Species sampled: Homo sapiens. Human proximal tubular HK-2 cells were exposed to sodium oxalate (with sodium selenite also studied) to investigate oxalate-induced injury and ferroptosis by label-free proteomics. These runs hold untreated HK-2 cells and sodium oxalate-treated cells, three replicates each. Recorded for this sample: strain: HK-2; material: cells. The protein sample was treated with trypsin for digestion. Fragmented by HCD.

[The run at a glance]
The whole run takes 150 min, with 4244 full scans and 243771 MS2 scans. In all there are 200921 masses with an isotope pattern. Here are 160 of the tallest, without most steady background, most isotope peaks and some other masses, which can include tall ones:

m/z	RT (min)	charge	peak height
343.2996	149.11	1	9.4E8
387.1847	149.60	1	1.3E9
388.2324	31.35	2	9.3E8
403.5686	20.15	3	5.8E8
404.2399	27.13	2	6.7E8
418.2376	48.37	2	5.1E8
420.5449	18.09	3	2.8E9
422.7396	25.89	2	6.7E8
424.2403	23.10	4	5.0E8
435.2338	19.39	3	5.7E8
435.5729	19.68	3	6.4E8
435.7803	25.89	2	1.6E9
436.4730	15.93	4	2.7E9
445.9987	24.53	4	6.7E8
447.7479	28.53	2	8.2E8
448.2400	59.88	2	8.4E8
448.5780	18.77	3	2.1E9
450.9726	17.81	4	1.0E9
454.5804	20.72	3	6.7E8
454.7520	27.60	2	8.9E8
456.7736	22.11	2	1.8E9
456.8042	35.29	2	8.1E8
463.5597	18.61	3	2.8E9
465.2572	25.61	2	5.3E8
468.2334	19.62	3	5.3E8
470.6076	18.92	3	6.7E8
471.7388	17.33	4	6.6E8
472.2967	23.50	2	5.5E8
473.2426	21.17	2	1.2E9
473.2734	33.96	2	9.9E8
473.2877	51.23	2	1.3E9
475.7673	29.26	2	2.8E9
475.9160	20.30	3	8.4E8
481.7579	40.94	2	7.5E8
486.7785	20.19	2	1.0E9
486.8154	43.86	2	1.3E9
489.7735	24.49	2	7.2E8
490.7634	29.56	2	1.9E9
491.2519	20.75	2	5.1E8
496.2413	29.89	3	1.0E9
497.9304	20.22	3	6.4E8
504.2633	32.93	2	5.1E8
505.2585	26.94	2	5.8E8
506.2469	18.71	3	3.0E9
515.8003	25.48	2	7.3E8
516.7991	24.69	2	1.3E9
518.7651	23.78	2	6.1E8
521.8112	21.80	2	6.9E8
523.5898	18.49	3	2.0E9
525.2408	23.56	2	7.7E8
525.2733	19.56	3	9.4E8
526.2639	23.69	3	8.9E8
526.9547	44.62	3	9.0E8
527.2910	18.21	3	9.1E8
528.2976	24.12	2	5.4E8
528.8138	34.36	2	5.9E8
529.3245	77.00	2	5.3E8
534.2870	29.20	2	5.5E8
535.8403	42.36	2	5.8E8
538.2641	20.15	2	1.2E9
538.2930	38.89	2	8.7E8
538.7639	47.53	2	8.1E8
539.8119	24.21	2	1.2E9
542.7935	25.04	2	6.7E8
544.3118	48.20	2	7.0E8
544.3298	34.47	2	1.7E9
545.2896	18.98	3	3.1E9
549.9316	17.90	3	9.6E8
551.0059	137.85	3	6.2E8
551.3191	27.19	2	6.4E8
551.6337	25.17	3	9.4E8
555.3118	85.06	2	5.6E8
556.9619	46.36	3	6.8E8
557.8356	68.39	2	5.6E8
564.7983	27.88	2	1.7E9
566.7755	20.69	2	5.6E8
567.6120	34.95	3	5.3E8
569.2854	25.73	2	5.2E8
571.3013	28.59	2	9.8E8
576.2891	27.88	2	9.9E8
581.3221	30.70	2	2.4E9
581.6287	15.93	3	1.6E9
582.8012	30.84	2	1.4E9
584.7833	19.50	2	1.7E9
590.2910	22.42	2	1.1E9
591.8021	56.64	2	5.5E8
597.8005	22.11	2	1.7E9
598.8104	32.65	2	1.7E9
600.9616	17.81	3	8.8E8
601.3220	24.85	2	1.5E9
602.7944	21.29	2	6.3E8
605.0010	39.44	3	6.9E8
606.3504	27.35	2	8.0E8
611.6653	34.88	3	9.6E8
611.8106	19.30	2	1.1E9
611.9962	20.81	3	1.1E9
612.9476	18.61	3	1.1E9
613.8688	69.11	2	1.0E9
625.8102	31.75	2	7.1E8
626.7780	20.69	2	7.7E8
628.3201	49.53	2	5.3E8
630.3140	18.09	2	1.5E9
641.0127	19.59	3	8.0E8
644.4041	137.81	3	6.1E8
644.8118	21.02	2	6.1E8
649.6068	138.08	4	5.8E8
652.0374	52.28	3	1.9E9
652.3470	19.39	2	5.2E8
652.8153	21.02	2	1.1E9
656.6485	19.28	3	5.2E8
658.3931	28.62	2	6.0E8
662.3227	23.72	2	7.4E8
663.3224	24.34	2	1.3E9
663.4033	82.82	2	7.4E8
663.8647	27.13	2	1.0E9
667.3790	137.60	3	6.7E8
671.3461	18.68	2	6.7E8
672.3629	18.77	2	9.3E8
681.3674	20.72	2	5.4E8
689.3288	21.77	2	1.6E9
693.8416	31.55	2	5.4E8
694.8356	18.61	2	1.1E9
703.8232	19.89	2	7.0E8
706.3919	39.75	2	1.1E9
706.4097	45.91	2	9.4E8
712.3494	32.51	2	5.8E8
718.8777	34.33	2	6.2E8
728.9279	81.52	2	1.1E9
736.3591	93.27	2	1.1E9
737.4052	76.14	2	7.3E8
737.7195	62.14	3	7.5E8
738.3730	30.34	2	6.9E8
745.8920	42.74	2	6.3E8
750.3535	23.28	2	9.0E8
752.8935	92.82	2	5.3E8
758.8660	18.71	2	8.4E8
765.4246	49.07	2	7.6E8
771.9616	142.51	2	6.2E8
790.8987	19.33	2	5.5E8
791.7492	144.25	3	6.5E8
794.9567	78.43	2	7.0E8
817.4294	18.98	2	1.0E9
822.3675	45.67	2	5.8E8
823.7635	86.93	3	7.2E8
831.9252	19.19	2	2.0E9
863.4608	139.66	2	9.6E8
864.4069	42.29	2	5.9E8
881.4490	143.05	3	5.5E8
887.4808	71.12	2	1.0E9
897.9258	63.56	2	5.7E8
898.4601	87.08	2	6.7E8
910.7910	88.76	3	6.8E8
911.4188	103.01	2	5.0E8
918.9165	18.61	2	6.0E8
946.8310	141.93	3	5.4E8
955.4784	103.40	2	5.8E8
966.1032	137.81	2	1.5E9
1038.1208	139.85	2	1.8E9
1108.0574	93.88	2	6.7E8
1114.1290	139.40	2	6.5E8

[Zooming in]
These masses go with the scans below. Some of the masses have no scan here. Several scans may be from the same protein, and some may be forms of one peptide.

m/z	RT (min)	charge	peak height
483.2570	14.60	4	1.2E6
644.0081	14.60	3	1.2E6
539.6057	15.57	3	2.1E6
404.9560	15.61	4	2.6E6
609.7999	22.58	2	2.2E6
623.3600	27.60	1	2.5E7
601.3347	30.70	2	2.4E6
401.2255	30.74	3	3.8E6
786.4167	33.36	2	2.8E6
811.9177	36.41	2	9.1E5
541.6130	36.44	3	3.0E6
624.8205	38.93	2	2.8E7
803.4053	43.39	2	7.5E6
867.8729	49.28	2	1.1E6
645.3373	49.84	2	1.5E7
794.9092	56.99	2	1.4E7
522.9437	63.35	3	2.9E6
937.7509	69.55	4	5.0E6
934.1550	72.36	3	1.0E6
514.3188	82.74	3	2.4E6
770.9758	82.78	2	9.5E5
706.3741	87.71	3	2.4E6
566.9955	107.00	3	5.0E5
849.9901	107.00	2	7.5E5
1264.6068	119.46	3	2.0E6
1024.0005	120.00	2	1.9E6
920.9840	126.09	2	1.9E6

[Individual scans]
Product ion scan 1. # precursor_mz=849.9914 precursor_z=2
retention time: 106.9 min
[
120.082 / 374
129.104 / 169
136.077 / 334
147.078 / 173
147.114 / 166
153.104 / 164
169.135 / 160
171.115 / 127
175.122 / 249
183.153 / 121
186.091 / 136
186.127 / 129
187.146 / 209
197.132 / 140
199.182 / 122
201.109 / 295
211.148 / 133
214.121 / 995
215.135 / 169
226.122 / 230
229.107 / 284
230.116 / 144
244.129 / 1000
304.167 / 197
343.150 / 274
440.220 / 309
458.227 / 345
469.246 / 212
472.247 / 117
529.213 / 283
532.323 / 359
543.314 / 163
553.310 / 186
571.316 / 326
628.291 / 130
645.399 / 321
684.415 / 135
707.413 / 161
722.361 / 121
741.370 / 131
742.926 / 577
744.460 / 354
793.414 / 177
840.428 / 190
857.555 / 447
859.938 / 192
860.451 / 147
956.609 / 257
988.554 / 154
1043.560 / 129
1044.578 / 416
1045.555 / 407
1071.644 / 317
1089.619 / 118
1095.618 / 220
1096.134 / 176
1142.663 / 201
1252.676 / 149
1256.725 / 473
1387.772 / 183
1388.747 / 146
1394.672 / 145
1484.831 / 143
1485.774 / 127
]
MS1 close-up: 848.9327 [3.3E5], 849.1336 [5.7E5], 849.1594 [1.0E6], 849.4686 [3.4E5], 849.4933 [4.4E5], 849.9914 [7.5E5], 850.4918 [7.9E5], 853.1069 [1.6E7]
Peak identities:
147.114	y1
532.323	y5
645.399	y6
744.460	y7
857.555	y8
956.609	y9
1071.644	y10
1142.663	y11
1256.725	y12
1387.772	y13
1484.831	y14
742.926	y14++
129.104	y1-H2O
197.132	b2-H2O
187.146	a2
529.213	PMNAD internal
Suggested sequence: ITPMNADVIVLGLQSK
Estimated probability: 99%
Protein: Actin filament-associated protein 1-like 2 (AFAP1L2, Q8N4X5)

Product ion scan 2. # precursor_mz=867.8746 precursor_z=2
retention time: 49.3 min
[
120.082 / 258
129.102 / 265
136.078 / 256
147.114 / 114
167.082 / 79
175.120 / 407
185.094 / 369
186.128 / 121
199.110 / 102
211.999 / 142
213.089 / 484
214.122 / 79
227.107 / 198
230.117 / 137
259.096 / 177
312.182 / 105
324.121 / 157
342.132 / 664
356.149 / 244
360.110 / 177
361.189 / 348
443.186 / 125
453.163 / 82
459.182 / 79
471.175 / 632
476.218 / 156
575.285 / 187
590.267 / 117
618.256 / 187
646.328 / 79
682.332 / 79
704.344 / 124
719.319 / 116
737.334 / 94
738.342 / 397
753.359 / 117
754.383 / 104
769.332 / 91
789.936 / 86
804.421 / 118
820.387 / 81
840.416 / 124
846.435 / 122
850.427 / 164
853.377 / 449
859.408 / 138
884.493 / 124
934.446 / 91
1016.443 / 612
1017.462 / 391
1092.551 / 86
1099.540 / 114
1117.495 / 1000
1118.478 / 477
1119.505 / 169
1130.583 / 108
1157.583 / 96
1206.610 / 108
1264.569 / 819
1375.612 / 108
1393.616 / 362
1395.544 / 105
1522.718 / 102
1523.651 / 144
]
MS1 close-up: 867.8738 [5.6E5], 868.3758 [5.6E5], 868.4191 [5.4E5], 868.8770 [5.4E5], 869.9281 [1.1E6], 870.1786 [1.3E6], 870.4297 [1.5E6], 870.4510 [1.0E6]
Peak identities:
175.120	y1
361.189	y3
476.218	y4
575.285	y5
738.342	y6
853.377	y7
1016.443	y8
1117.495	y9
1264.569	y10
1393.616	y11
213.089	b2
342.132	b3
471.175	b4
618.256	b5
459.182	y4-NH3
1375.612	y11-H2O
324.121	b3-H2O
453.163	b4-H2O
185.094	a2
199.110	PE-CO internal
227.107	PE internal
259.096	EE internal
356.149	PEE internal
120.082	immonium F
136.078	immonium Y
Suggested sequence: DPEEFTYDYVDADR
Estimated probability: 99%
Protein: Actin filament-associated protein 1-like 2 (AFAP1L2, Q8N4X5)

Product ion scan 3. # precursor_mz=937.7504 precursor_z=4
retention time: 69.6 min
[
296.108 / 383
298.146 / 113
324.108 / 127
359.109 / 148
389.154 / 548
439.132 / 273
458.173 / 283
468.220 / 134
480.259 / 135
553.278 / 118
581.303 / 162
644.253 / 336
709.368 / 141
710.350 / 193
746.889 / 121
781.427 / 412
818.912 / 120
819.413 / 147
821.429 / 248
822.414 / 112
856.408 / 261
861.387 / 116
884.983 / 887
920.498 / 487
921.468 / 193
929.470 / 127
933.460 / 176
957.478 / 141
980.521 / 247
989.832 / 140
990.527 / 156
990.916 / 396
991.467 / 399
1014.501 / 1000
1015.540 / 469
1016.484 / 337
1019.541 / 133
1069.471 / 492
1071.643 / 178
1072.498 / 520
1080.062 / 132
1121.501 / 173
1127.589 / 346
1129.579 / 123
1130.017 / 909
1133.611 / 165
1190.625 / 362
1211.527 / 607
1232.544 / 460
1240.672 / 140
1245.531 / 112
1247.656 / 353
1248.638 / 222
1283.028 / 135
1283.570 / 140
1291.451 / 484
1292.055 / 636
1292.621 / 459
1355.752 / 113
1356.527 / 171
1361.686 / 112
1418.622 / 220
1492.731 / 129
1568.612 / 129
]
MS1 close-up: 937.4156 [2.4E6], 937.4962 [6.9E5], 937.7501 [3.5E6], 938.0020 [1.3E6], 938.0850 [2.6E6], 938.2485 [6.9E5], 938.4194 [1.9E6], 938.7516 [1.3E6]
Peak identities:
1190.625	y12
980.521	y19++
1080.062	y21++
1129.579	y22++
957.478	y28+++
989.832	y29+++
781.427	b7
1133.611	b11
1248.638	b12
1361.686	b13
933.460	precursor-NH3++++
Suggested sequence: TTHLSIQPPSADLEVQAGQEDVKLPEGPVHEGAGLK
Estimated probability: 90%
Protein: Protein AHNAK2 (AHNAK2, Q8IVF2)
Likely interfering peptide: VEC[Carbamidomethyl]YDYDNDGSHDLIGTFQTTMTK (3+), giving b3 389.154, y5 581.303, y9 1014.501, y10 1127.589, y11 1240.672

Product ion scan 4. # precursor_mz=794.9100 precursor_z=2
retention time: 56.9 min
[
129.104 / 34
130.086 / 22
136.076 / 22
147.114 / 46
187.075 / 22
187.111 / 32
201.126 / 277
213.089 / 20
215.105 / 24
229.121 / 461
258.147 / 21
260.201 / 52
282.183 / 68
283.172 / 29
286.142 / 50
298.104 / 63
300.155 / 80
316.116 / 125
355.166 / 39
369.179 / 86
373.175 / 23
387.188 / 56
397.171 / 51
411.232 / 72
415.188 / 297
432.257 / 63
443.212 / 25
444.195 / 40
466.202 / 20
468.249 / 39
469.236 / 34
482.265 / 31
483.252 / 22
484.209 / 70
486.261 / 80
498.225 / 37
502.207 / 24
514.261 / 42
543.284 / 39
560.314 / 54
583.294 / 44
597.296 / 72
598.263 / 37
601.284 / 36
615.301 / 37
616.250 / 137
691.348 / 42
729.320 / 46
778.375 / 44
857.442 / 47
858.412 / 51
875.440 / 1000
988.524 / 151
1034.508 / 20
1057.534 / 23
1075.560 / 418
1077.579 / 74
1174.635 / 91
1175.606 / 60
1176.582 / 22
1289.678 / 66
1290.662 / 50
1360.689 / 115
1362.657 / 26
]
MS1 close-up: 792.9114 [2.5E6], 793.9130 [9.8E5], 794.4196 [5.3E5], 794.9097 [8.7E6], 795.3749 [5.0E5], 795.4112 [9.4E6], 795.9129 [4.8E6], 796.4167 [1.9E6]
Peak identities:
147.114	y1
260.201	y2
432.257	y4
560.314	y5
691.348	y6
778.375	y7
875.440	y8
988.524	y9
1075.560	y10
1174.635	y11
1289.678	y12
1360.689	y13
229.121	b2
300.155	b3
415.188	b4
514.261	b5
601.284	b6
129.104	y1-H2O
130.086	y1-NH3
543.284	y5-NH3
857.442	y8-H2O
858.412	y8-NH3
486.261	y9-NH3++
1057.534	y10-H2O
397.171	b4-H2O
201.126	a2
187.075	AD internal
187.111	VS internal
215.105	DV internal
286.142	ADV internal
316.116	EAD internal
373.175	ADVS internal
444.195	PSMQ internal
616.250	PSMQGD internal
Suggested sequence: VEADVSLPSMQGDLK
Estimated probability: 99%
Protein: Protein AHNAK2 (AHNAK2, Q8IVF2)

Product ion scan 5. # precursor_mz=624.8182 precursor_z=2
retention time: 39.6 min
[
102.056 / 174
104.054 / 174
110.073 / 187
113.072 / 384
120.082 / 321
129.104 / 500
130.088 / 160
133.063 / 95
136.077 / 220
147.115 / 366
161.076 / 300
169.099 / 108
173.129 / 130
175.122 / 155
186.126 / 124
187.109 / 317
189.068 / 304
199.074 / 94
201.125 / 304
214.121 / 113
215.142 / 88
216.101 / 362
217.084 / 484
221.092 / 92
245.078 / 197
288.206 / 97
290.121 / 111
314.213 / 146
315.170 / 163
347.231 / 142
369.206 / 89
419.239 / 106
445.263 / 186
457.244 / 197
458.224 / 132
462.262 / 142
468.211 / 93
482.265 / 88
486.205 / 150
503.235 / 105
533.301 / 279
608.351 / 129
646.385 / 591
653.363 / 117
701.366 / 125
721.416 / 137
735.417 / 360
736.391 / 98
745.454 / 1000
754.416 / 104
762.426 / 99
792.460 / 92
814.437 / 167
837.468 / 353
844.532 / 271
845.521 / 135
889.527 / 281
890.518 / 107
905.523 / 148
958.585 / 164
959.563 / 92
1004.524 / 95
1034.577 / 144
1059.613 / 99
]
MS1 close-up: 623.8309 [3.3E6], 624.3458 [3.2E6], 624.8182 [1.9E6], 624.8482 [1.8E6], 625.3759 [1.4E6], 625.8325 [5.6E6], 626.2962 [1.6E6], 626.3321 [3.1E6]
Peak identities:
147.115	y1
608.351	y5
721.416	y6
792.460	y7
889.527	y8
445.263	y8++
1004.524	y9
245.078	b2
129.104	y1-H2O
130.088	y1-NH3
217.084	a2
102.056	immonium E
120.082	immonium F
Suggested sequence: DEDPALFQSVK
Estimated probability: 99%
Protein: Phosphatidylinositol transfer protein beta isoform (PITPNB, P48739)

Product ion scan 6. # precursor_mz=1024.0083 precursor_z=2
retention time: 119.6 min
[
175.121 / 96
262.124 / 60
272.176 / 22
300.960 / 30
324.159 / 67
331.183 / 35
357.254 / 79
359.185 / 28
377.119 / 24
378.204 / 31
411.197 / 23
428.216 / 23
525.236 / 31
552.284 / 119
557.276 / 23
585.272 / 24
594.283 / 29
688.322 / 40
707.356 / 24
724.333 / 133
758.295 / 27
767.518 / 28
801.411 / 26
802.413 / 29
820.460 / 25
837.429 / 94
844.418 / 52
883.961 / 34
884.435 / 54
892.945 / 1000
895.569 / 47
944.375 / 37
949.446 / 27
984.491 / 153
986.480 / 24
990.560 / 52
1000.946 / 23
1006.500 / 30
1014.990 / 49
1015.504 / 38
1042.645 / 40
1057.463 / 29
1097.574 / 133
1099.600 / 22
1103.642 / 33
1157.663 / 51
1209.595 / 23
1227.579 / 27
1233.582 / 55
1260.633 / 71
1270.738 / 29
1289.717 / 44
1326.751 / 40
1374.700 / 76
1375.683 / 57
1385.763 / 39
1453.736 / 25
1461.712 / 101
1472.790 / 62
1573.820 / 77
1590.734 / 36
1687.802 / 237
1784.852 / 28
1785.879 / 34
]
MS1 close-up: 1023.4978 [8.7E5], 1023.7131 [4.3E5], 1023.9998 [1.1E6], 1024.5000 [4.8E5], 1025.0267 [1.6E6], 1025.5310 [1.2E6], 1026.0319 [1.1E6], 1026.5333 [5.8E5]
Peak identities:
378.204	y4
594.283	y6
707.356	y7
820.460	y8
990.560	y10
1103.642	y11
1289.717	y12
758.295	b7
944.375	b8
1057.463	b9
1227.579	b11
1453.736	b13
1014.990	precursor-H2O++
1015.504	precursor-NH3++
Suggested sequence: SSEEMGHWLGLLLSESGSK
Estimated probability: 90%
Protein: Actin filament-associated protein 1-like 2 (AFAP1L2, Q8N4X5)

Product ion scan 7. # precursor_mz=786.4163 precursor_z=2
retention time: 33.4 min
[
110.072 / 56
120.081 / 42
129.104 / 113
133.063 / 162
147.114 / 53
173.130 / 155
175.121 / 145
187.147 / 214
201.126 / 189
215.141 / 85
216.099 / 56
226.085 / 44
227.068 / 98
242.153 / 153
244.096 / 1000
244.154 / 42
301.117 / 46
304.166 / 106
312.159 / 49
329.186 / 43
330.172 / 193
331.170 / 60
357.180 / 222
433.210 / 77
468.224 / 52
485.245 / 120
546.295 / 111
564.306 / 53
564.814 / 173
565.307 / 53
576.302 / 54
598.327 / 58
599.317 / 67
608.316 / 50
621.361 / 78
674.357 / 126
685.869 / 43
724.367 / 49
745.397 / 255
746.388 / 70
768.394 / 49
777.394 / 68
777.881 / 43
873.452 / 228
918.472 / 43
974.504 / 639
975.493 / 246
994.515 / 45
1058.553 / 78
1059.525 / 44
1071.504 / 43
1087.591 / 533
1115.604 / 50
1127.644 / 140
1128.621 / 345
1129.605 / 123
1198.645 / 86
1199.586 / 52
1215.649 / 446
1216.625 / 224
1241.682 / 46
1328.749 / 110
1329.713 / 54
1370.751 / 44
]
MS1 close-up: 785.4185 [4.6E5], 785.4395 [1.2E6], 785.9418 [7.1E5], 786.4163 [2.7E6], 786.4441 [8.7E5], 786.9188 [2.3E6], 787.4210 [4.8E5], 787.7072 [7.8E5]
Peak identities:
175.121	y1
304.166	y2
433.210	y3
546.295	y4
674.357	y5
745.397	y6
873.452	y7
974.504	y8
1087.591	y9
1215.649	y10
1328.749	y11
244.096	b2
357.180	b3
485.245	b4
598.327	b5
599.317	y10-H2O++
226.085	b2-H2O
227.068	b2-NH3
216.099	a2
329.186	a3
187.147	LT-CO internal
215.141	LT internal
242.153	QI internal
Suggested sequence: DQIQLTQAQLEER
Estimated probability: 99%
Protein: Caveolae-associated protein 1 (CAVIN1, Q6NZI2)

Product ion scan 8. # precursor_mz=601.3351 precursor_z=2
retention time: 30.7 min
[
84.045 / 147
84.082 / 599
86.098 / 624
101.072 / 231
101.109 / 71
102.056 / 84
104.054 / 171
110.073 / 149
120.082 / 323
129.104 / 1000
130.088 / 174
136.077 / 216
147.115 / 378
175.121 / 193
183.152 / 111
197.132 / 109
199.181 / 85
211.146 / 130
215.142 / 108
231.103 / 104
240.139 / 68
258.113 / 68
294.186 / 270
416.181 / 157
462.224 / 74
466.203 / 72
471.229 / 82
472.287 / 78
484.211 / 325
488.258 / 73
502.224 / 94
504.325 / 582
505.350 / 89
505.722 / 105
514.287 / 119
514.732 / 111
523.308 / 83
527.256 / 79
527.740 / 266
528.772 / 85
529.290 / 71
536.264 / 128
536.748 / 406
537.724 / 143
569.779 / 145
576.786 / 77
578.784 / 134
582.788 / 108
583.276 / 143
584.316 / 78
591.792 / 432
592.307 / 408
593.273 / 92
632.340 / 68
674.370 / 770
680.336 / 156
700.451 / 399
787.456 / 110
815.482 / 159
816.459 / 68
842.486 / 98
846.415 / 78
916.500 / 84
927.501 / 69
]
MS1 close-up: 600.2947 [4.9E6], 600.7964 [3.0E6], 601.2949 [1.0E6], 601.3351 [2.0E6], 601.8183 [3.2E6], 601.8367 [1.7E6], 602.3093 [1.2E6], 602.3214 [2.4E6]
Peak identities:
147.115	y1
294.186	y2
504.325	y4
700.451	y6
815.482	y7
472.287	y8++
502.224	b4
129.104	y1-H2O
130.088	y1-NH3
484.211	b4-H2O
680.336	b6-H2O
102.056	a1
231.103	a2
84.045	immonium E-H2O
84.082	immonium K-NH3
86.098	immonium L/I
101.109	immonium K
120.082	immonium F
Suggested sequence: EEKDPVPLFK
Estimated probability: 99%
Protein: Large ribosomal subunit protein bL28m (MRPL28, Q13084)

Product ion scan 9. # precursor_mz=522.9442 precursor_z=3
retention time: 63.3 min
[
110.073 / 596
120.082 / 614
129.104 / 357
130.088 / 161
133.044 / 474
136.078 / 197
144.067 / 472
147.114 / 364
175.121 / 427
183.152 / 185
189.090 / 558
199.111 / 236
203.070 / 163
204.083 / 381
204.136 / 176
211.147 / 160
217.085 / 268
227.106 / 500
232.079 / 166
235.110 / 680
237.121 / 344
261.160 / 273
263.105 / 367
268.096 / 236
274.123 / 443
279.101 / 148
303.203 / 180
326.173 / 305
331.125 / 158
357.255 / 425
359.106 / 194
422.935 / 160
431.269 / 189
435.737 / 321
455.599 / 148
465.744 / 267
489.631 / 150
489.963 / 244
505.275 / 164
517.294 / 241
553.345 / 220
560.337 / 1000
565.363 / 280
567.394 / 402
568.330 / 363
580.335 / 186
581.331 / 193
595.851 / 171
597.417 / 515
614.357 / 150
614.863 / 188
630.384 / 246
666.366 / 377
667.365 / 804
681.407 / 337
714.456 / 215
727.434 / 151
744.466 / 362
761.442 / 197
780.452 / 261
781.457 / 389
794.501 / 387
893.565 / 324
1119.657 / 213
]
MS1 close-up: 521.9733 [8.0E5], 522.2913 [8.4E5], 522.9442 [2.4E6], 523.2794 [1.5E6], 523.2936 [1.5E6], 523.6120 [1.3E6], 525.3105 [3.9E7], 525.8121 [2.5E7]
Peak identities:
147.114	y1
204.136	y2
261.160	y3
431.269	y5
568.330	y6
681.407	y7
794.501	y8
893.565	y9
1119.657	y11
560.337	y11++
595.851	y12++
217.085	b2
129.104	y1-H2O
130.088	y1-NH3
667.365	y13-NH3++
359.106	b3-H2O
189.090	a2
326.173	PEV internal
110.073	immonium H
133.044	immonium C(cam)
Suggested sequence: DTC[Carbamidomethyl]APEVILHAVGGK
Estimated probability: 99%
Protein: 3'(2'),5'-bisphosphate nucleotidase 1 (BPNT1, O95861)

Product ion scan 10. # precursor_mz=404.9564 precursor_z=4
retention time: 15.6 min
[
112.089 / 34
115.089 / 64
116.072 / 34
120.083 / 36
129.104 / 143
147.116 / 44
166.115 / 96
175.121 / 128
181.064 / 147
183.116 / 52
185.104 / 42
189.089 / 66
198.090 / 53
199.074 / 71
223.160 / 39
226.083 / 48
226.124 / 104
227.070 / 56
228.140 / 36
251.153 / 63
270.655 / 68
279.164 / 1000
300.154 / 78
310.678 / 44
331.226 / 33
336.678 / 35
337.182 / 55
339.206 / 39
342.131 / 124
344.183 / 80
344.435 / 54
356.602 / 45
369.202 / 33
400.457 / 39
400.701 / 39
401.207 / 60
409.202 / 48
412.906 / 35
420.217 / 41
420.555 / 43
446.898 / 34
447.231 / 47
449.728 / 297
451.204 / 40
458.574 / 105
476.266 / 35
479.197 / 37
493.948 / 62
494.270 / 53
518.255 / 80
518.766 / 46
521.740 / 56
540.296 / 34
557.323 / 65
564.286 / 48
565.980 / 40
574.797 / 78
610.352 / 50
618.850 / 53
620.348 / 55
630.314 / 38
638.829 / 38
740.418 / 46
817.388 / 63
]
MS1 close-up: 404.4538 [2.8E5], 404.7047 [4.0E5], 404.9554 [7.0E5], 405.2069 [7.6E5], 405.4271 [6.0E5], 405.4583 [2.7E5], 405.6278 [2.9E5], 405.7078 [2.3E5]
Peak identities:
175.121	y1
331.226	y2
166.115	y2++
557.323	y4
279.164	y4++
336.678	y5++
449.728	y7++
300.154	y7+++
518.255	y8++
574.797	y9++
638.829	y10++
458.574	y11+++
344.183	y11++++
540.296	y4-NH3
270.655	y4-NH3++
630.314	y10-NH3++
226.083	b2-H2O
227.070	b2-NH3
451.204	b4-H2O
564.286	b5-H2O
521.740	b9-H2O++
400.457	precursor-H2O++++
400.701	precursor-NH3++++
251.153	LH internal
339.206	PQL internal
342.131	PED internal
476.266	PQLH internal
479.197	HPED internal
112.089	immonium R-NH3
344.435	y11++++ isotope
Suggested sequence: QDPQLHPEDPERR
Estimated probability: 99%
Protein: Large ribosomal subunit protein bL28m (MRPL28, Q13084)

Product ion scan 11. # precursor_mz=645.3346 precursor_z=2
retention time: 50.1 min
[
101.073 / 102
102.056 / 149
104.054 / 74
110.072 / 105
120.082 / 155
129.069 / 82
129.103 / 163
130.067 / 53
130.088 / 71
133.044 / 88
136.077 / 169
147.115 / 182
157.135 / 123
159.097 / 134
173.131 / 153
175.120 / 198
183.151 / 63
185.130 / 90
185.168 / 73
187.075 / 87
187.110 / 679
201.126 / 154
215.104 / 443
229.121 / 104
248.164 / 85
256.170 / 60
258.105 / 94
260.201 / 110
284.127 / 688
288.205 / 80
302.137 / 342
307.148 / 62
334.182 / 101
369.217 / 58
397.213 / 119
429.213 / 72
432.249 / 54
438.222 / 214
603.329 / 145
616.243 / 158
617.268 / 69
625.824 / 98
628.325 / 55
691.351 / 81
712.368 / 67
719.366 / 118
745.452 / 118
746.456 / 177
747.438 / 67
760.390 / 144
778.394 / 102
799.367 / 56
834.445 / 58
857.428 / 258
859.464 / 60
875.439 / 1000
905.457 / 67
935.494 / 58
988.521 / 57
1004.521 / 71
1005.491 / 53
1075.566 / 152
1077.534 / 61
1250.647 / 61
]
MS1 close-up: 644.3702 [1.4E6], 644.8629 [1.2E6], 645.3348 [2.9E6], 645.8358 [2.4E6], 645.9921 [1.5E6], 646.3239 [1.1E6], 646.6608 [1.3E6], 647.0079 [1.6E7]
Relative to scan 4, the neutral mass is about 299.15 Da lighter. Recurring here: that scan's y1, y2, y4, y6, y8, y9 and y10. Shifted by that mass: scan 4's b5 to 215.104 (b2 here), b6 to 302.137 (b3 here).
Peak identities:
147.115	y1
260.201	y2
432.249	y4
691.351	y6
875.439	y8
438.222	y8++
988.521	y9
1075.566	y10
215.104	b2
302.137	b3
129.103	y1-H2O
130.088	y1-NH3
857.428	y8-H2O
429.213	y8-H2O++
284.127	b3-H2O
397.213	b4-H2O
187.110	a2
173.131	SL-CO internal
201.126	SL internal
229.121	DL internal
616.243	PSMQGD internal
101.073	immonium Q
104.054	immonium M
Suggested sequence: DVSLPSMQGDLK
Estimated probability: 99%
Protein: Protein AHNAK2 (AHNAK2, Q8IVF2)

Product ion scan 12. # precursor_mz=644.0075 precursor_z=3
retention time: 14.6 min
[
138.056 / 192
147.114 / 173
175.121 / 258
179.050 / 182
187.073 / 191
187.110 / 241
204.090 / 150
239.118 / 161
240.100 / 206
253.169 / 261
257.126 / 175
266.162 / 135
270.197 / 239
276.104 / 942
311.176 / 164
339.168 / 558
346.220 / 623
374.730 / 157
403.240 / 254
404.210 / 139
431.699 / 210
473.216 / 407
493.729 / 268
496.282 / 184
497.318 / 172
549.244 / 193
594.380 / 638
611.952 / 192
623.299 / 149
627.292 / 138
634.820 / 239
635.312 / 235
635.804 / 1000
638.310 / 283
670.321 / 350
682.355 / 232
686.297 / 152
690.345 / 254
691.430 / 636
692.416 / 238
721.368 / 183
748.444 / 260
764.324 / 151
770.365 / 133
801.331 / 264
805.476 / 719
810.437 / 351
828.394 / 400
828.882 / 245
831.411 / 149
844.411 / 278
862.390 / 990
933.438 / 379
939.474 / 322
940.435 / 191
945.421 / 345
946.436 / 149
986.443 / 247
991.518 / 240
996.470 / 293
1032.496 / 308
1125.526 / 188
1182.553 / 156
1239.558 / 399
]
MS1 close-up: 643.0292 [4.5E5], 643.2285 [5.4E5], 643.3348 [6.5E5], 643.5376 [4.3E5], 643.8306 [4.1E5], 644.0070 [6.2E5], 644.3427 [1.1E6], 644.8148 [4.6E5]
Peak identities:
147.114	y1
497.318	y4
594.380	y5
691.430	y6
346.220	y6++
748.444	y7
374.730	y7++
805.476	y8
403.240	y8++
991.518	y10
270.197	b2
496.282	b4
682.355	b6
939.474	b8
996.470	b9
1125.526	b10
1182.553	b11
1239.558	b12
253.169	b2-NH3
175.121	b3-H2O++
638.310	precursor-NH3+++
Suggested sequence: LRPEGEQEGEGGPPPRPK
Estimated probability: 99%
Protein: Zinc finger protein 579 (ZNF579, Q8NAF0)

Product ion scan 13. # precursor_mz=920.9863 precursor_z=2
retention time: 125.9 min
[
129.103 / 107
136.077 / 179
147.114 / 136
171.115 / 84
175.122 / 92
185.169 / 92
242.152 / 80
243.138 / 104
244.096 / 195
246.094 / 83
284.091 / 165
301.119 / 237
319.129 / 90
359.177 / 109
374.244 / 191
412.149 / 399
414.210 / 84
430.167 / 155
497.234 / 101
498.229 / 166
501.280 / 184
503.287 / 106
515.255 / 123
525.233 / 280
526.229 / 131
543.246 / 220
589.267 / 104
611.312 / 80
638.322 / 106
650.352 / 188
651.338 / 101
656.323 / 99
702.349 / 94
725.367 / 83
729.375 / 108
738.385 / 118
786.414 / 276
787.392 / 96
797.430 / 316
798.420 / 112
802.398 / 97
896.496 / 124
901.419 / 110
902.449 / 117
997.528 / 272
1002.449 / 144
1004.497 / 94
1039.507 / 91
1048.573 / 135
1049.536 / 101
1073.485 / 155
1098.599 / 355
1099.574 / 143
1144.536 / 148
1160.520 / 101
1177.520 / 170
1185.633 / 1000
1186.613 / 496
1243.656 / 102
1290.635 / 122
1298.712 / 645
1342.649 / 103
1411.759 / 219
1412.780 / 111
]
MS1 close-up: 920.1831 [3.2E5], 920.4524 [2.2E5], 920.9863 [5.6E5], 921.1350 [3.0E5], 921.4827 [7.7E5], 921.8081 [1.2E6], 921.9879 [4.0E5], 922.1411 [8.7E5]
Peak identities:
147.114	y1
374.244	y3
503.287	y4
650.352	y5
797.430	y6
896.496	y7
997.528	y8
1098.599	y9
1185.633	y10
1298.712	y11
430.167	b4
543.246	b5
656.323	b6
129.103	y1-H2O
284.091	b3-H2O
412.149	b4-H2O
525.233	b5-H2O
526.229	b5-NH3
638.322	b6-H2O
725.367	b7-H2O
515.255	a5
242.152	QL internal
244.096	DQ internal
301.119	GDQ internal
Suggested sequence: EGDQLLSTTVFFENIK
Estimated probability: 99%
Protein: Protein AHNAK2 (AHNAK2, Q8IVF2)

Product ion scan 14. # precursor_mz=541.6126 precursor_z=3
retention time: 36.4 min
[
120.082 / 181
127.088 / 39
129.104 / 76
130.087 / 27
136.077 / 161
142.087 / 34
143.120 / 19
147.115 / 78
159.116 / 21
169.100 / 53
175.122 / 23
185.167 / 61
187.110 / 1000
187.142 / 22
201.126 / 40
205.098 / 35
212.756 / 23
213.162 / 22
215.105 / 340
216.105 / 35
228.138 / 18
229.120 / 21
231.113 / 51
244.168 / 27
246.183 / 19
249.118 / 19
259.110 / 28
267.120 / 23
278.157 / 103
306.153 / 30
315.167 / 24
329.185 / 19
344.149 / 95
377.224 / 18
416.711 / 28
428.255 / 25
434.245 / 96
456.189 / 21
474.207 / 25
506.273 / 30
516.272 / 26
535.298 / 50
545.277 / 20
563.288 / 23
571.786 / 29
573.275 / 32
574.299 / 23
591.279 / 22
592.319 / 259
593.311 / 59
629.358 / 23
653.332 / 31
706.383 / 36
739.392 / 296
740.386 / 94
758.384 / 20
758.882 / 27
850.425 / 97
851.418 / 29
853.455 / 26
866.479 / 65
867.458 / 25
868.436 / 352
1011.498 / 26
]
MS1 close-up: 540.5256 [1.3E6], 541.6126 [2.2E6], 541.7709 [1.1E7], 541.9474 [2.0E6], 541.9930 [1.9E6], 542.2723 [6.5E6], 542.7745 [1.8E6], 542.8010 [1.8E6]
Peak identities:
147.115	y1
244.168	y2
516.272	y5
629.358	y6
853.455	y8
506.273	y10++
571.786	y11++
205.098	b2
129.104	y1-H2O
130.087	y1-NH3
120.082	immonium F
136.077	immonium Y
Suggested sequence: FGLYMSASHIASNPK
Estimated probability: 85%
Protein: ER membrane protein complex subunit 2 (EMC2, Q15006)

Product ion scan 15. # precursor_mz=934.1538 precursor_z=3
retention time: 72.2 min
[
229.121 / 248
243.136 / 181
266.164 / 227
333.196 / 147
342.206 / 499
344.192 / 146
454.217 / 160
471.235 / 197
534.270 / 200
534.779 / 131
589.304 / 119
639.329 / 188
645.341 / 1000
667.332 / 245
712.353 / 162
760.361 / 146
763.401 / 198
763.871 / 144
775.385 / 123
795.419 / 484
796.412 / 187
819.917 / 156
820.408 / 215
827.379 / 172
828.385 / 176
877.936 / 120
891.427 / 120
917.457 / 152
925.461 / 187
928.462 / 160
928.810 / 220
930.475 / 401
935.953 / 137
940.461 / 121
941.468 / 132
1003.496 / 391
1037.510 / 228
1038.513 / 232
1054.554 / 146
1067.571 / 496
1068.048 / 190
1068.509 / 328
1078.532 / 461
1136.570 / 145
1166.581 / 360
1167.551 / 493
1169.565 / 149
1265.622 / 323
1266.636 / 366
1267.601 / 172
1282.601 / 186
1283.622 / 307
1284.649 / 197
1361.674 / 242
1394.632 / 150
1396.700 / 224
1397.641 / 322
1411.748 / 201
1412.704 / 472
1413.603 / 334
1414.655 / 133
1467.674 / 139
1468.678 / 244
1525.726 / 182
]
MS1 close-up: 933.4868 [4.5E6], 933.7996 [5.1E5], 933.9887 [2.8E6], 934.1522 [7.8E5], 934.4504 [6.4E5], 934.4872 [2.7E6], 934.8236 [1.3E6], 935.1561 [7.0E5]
Peak identities:
333.196	y2
645.341	y5
760.361	y6
930.475	y8
534.270	y9++
1166.581	y10
1003.496	y18++
1067.571	y19++
243.136	b2
667.332	b5
795.419	b6
589.304	b10++
1078.532	b19++
639.329	a5
928.462	precursor-NH3+++
Suggested sequence: IETWHKPDLGTLENVHGLDPNTWK
Estimated probability: 90%
Protein: Phosphatidylinositol transfer protein beta isoform (PITPNB, P48739)

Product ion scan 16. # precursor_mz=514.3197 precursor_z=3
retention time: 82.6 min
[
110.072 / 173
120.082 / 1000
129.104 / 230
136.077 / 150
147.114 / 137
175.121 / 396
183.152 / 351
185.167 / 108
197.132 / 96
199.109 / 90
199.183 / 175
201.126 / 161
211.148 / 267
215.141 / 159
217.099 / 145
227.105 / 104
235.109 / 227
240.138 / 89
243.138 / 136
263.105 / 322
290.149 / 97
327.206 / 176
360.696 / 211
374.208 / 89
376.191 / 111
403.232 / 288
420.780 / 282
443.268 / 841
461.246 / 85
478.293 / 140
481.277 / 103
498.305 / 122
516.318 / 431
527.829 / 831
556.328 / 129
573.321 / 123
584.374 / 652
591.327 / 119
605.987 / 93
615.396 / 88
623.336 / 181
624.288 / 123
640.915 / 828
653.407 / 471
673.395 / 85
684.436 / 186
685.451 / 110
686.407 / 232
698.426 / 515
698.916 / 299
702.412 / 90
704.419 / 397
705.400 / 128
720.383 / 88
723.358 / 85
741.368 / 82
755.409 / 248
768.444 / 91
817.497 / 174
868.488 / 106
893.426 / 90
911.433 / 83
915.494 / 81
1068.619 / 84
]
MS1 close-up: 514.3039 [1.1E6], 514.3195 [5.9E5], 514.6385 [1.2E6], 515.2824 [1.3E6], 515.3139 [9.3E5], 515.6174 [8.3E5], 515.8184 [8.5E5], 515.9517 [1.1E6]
Peak identities:
147.114	y1
443.268	y5
653.407	y7
327.206	y7++
591.327	b6
704.419	b7
817.497	b8
129.104	y1-H2O
615.396	y13-H2O++
573.321	b6-H2O
686.407	b7-H2O
240.138	PAA internal
110.072	immonium H
Suggested sequence: VHGPLSLLAPLPAAGK
Estimated probability: 90%
Protein: Zinc finger protein 579 (ZNF579, Q8NAF0)

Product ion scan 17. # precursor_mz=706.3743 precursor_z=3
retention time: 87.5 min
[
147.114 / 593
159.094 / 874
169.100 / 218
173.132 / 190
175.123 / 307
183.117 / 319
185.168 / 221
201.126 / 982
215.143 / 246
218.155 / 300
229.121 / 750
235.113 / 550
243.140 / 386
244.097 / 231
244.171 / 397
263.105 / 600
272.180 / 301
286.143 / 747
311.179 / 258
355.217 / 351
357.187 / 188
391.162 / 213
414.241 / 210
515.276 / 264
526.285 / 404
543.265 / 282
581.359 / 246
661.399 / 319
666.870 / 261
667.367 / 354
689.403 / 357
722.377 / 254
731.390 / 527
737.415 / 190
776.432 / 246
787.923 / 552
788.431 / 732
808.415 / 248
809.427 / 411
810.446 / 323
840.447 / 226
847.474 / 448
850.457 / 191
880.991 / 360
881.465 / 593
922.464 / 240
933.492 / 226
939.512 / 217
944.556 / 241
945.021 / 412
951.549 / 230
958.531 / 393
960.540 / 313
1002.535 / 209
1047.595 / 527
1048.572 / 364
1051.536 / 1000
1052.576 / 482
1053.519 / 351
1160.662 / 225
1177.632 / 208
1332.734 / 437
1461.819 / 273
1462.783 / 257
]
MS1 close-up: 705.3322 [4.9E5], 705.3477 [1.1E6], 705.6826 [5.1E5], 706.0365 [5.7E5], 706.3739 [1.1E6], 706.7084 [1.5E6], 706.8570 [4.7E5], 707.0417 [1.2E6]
Peak identities:
147.114	y1
218.155	y2
661.399	y6
960.540	y9
1160.662	y11
731.390	y14++
787.923	y15++
229.121	b2
286.143	b3
543.265	b5
722.377	y14-H2O++
201.126	a2
244.097	DGA internal
159.094	immonium W
788.431	y15++ isotope
Suggested sequence: LDGAWLEGDLSLADKDVTAK
Estimated probability: 90%
Protein: Protein AHNAK2 (AHNAK2, Q8IVF2)

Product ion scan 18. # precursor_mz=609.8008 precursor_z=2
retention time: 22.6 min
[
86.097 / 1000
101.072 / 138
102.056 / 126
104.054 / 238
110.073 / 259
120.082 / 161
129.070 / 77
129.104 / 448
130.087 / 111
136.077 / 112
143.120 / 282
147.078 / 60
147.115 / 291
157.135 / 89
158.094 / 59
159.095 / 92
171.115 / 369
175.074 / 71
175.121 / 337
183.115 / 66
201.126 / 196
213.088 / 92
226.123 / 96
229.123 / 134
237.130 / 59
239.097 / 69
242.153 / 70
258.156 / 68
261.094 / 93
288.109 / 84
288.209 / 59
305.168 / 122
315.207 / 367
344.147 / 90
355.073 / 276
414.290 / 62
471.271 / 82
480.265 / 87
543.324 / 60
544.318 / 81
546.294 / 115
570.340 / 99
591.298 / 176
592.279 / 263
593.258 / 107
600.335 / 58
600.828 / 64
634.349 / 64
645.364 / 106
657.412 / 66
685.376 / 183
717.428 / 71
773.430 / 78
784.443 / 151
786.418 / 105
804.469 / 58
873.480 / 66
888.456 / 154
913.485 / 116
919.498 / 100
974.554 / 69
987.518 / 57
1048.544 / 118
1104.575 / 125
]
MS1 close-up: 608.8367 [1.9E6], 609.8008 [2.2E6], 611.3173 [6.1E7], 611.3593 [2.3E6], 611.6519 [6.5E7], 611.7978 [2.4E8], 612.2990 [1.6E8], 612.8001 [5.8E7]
Peak identities:
175.121	y1
471.271	y4
570.340	y5
685.376	y6
784.443	y7
913.485	y8
175.074	b2
158.094	y1-NH3
288.109	b3-H2O
147.078	a2
101.072	immonium Q
102.056	immonium E
104.054	immonium M
Suggested sequence: SSMEVDVQAPR
Estimated probability: 95%
Protein: Protein AHNAK2 (AHNAK2, Q8IVF2)

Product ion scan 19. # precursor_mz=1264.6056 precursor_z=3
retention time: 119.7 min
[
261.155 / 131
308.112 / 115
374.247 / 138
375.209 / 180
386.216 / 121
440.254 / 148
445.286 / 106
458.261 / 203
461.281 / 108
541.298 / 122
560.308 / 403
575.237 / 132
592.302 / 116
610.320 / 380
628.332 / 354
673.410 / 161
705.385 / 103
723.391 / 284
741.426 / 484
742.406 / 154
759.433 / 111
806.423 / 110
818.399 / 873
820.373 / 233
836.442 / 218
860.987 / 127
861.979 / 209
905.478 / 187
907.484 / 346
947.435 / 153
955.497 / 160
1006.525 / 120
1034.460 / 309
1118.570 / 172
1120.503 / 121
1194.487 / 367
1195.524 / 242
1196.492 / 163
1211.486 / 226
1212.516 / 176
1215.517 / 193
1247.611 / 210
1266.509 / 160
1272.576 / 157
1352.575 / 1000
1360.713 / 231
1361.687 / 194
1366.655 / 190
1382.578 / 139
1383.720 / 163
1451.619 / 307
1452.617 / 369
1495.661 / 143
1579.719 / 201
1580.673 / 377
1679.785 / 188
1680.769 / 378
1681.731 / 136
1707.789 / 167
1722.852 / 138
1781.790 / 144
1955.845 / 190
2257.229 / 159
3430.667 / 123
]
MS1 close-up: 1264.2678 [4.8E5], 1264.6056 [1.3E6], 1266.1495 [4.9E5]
Peak identities:
375.209	y3
818.399	y7
947.435	y8
1034.460	y9
1194.487	y10
1352.575	y12
1451.619	y13
1579.719	y14
1707.789	y15
458.261	b5
759.433	b8
440.254	b5-H2O
628.332	b7-H2O
741.426	b8-H2O
575.237	PSMQM internal
1452.617	y13 isotope
Suggested sequence: SSIGLSTIPLSSSEC[Carbamidomethyl]SSFELQQVSAC[Carbamidomethyl]SEPSMQMPK as its M+2 isotope
Estimated probability: 90%
Protein: Protein AHNAK2 (AHNAK2, Q8IVF2)

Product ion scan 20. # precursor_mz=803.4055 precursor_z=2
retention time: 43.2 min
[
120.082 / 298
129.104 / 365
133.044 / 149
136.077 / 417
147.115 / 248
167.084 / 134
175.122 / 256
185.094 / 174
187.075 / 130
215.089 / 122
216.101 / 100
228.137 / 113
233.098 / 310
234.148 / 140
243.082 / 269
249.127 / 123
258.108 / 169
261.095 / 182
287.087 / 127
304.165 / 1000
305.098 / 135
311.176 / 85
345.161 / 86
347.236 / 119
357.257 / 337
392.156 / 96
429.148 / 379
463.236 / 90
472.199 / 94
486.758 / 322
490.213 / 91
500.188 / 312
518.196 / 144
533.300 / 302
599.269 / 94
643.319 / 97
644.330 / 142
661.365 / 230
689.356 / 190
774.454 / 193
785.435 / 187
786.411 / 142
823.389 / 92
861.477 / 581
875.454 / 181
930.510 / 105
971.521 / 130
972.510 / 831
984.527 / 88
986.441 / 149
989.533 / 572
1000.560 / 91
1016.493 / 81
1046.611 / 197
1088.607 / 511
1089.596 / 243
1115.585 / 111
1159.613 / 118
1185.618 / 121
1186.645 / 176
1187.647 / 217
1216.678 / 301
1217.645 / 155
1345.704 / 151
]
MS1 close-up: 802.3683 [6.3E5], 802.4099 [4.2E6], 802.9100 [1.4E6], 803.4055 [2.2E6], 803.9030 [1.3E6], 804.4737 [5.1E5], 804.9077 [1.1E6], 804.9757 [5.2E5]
Peak identities:
147.115	y1
234.148	y2
347.236	y3
533.300	y5
661.365	y6
774.454	y7
861.477	y8
989.533	y9
1088.607	y10
1216.678	y12
1345.704	y13
261.095	b2
518.196	b5
129.104	y1-H2O
644.330	y6-NH3
971.521	y9-H2O
972.510	y9-NH3
486.758	y9-NH3++
243.082	b2-H2O
429.148	b4-H2O
500.188	b5-H2O
233.098	a2
187.075	EG internal
216.101	QS internal
228.137	VQ internal
Suggested sequence: EMEGAVQSIQGELSK
Estimated probability: 99%
Protein: Caveolae-associated protein 1 (CAVIN1, Q6NZI2)

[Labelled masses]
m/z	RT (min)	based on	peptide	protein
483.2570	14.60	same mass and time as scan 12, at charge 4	LRPEGEQEGEGGPPPRPK	ZNF579
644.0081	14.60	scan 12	LRPEGEQEGEGGPPPRPK	ZNF579
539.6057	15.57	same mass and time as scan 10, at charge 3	QDPQLHPEDPERR	MRPL28
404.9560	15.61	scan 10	QDPQLHPEDPERR	MRPL28
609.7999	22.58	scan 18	SSMEVDVQAPR	AHNAK2
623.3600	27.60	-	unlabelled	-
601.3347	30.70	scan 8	EEKDPVPLFK	MRPL28
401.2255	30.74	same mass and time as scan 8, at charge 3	EEKDPVPLFK	MRPL28
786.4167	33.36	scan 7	DQIQLTQAQLEER	CAVIN1
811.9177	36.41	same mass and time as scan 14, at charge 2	FGLYMSASHIASNPK	EMC2
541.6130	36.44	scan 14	FGLYMSASHIASNPK	EMC2
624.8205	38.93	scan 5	DEDPALFQSVK	PITPNB
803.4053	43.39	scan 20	EMEGAVQSIQGELSK	CAVIN1
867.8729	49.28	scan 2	DPEEFTYDYVDADR	AFAP1L2
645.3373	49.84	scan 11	DVSLPSMQGDLK	AHNAK2
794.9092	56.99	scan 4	VEADVSLPSMQGDLK	AHNAK2
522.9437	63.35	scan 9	DTC[Carbamidomethyl]APEVILHAVGGK	BPNT1
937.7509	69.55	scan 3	TTHLSIQPPSADLEVQAGQEDVKLPEGPVHEGAGLK	AHNAK2
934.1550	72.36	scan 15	IETWHKPDLGTLENVHGLDPNTWK	PITPNB
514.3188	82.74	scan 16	VHGPLSLLAPLPAAGK	ZNF579
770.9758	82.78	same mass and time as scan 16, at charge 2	VHGPLSLLAPLPAAGK	ZNF579
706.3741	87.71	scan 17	LDGAWLEGDLSLADKDVTAK	AHNAK2
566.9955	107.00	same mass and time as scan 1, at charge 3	ITPMNADVIVLGLQSK	AFAP1L2
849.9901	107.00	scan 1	ITPMNADVIVLGLQSK	AFAP1L2
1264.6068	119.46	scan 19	SSIGLSTIPLSSSEC[Carbamidomethyl]SSFELQQVSAC[Carbamidomethyl]SEPSMQMPK as its M+2 isotope	AHNAK2
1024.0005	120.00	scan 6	SSEEMGHWLGLLLSESGSK	AFAP1L2
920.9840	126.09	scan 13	EGDQLLSTTVFFENIK	AHNAK2

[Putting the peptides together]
- Scans 1, 2 and 6: 3 peptides of Actin filament-associated protein 1-like 2 (AFAP1L2, Q8N4X5). These scans cover residues 241-256, 431-449 and 451-464 of its 818 residues.
- Scans 3, 4, 11, 13, 17, 18 and 19: 7 peptides of Protein AHNAK2 (AHNAK2, Q8IVF2). These scans cover residues 155-170, 797-807, 975-994, 1193-1207, 4343-4378 and 4727-4761 of its 5795 residues.
- Scans 5 and 15: 2 peptides of Phosphatidylinositol transfer protein beta isoform (PITPNB, P48739). These scans cover residues 111-134 and 157-167 of its 271 residues.
- Scans 7 and 20: 2 peptides of Caveolae-associated protein 1 (CAVIN1, Q6NZI2). These scans cover residues 66-78 and 81-95 of its 390 residues.
- Scans 8 and 10: 2 peptides of Large ribosomal subunit protein bL28m (MRPL28, Q13084). These scans cover residues 172-184 and 219-228 of its 256 residues.
- Scans 12 and 16: 2 peptides of Zinc finger protein 579 (ZNF579, Q8NAF0). These scans cover residues 251-268 and 319-334 of its 562 residues.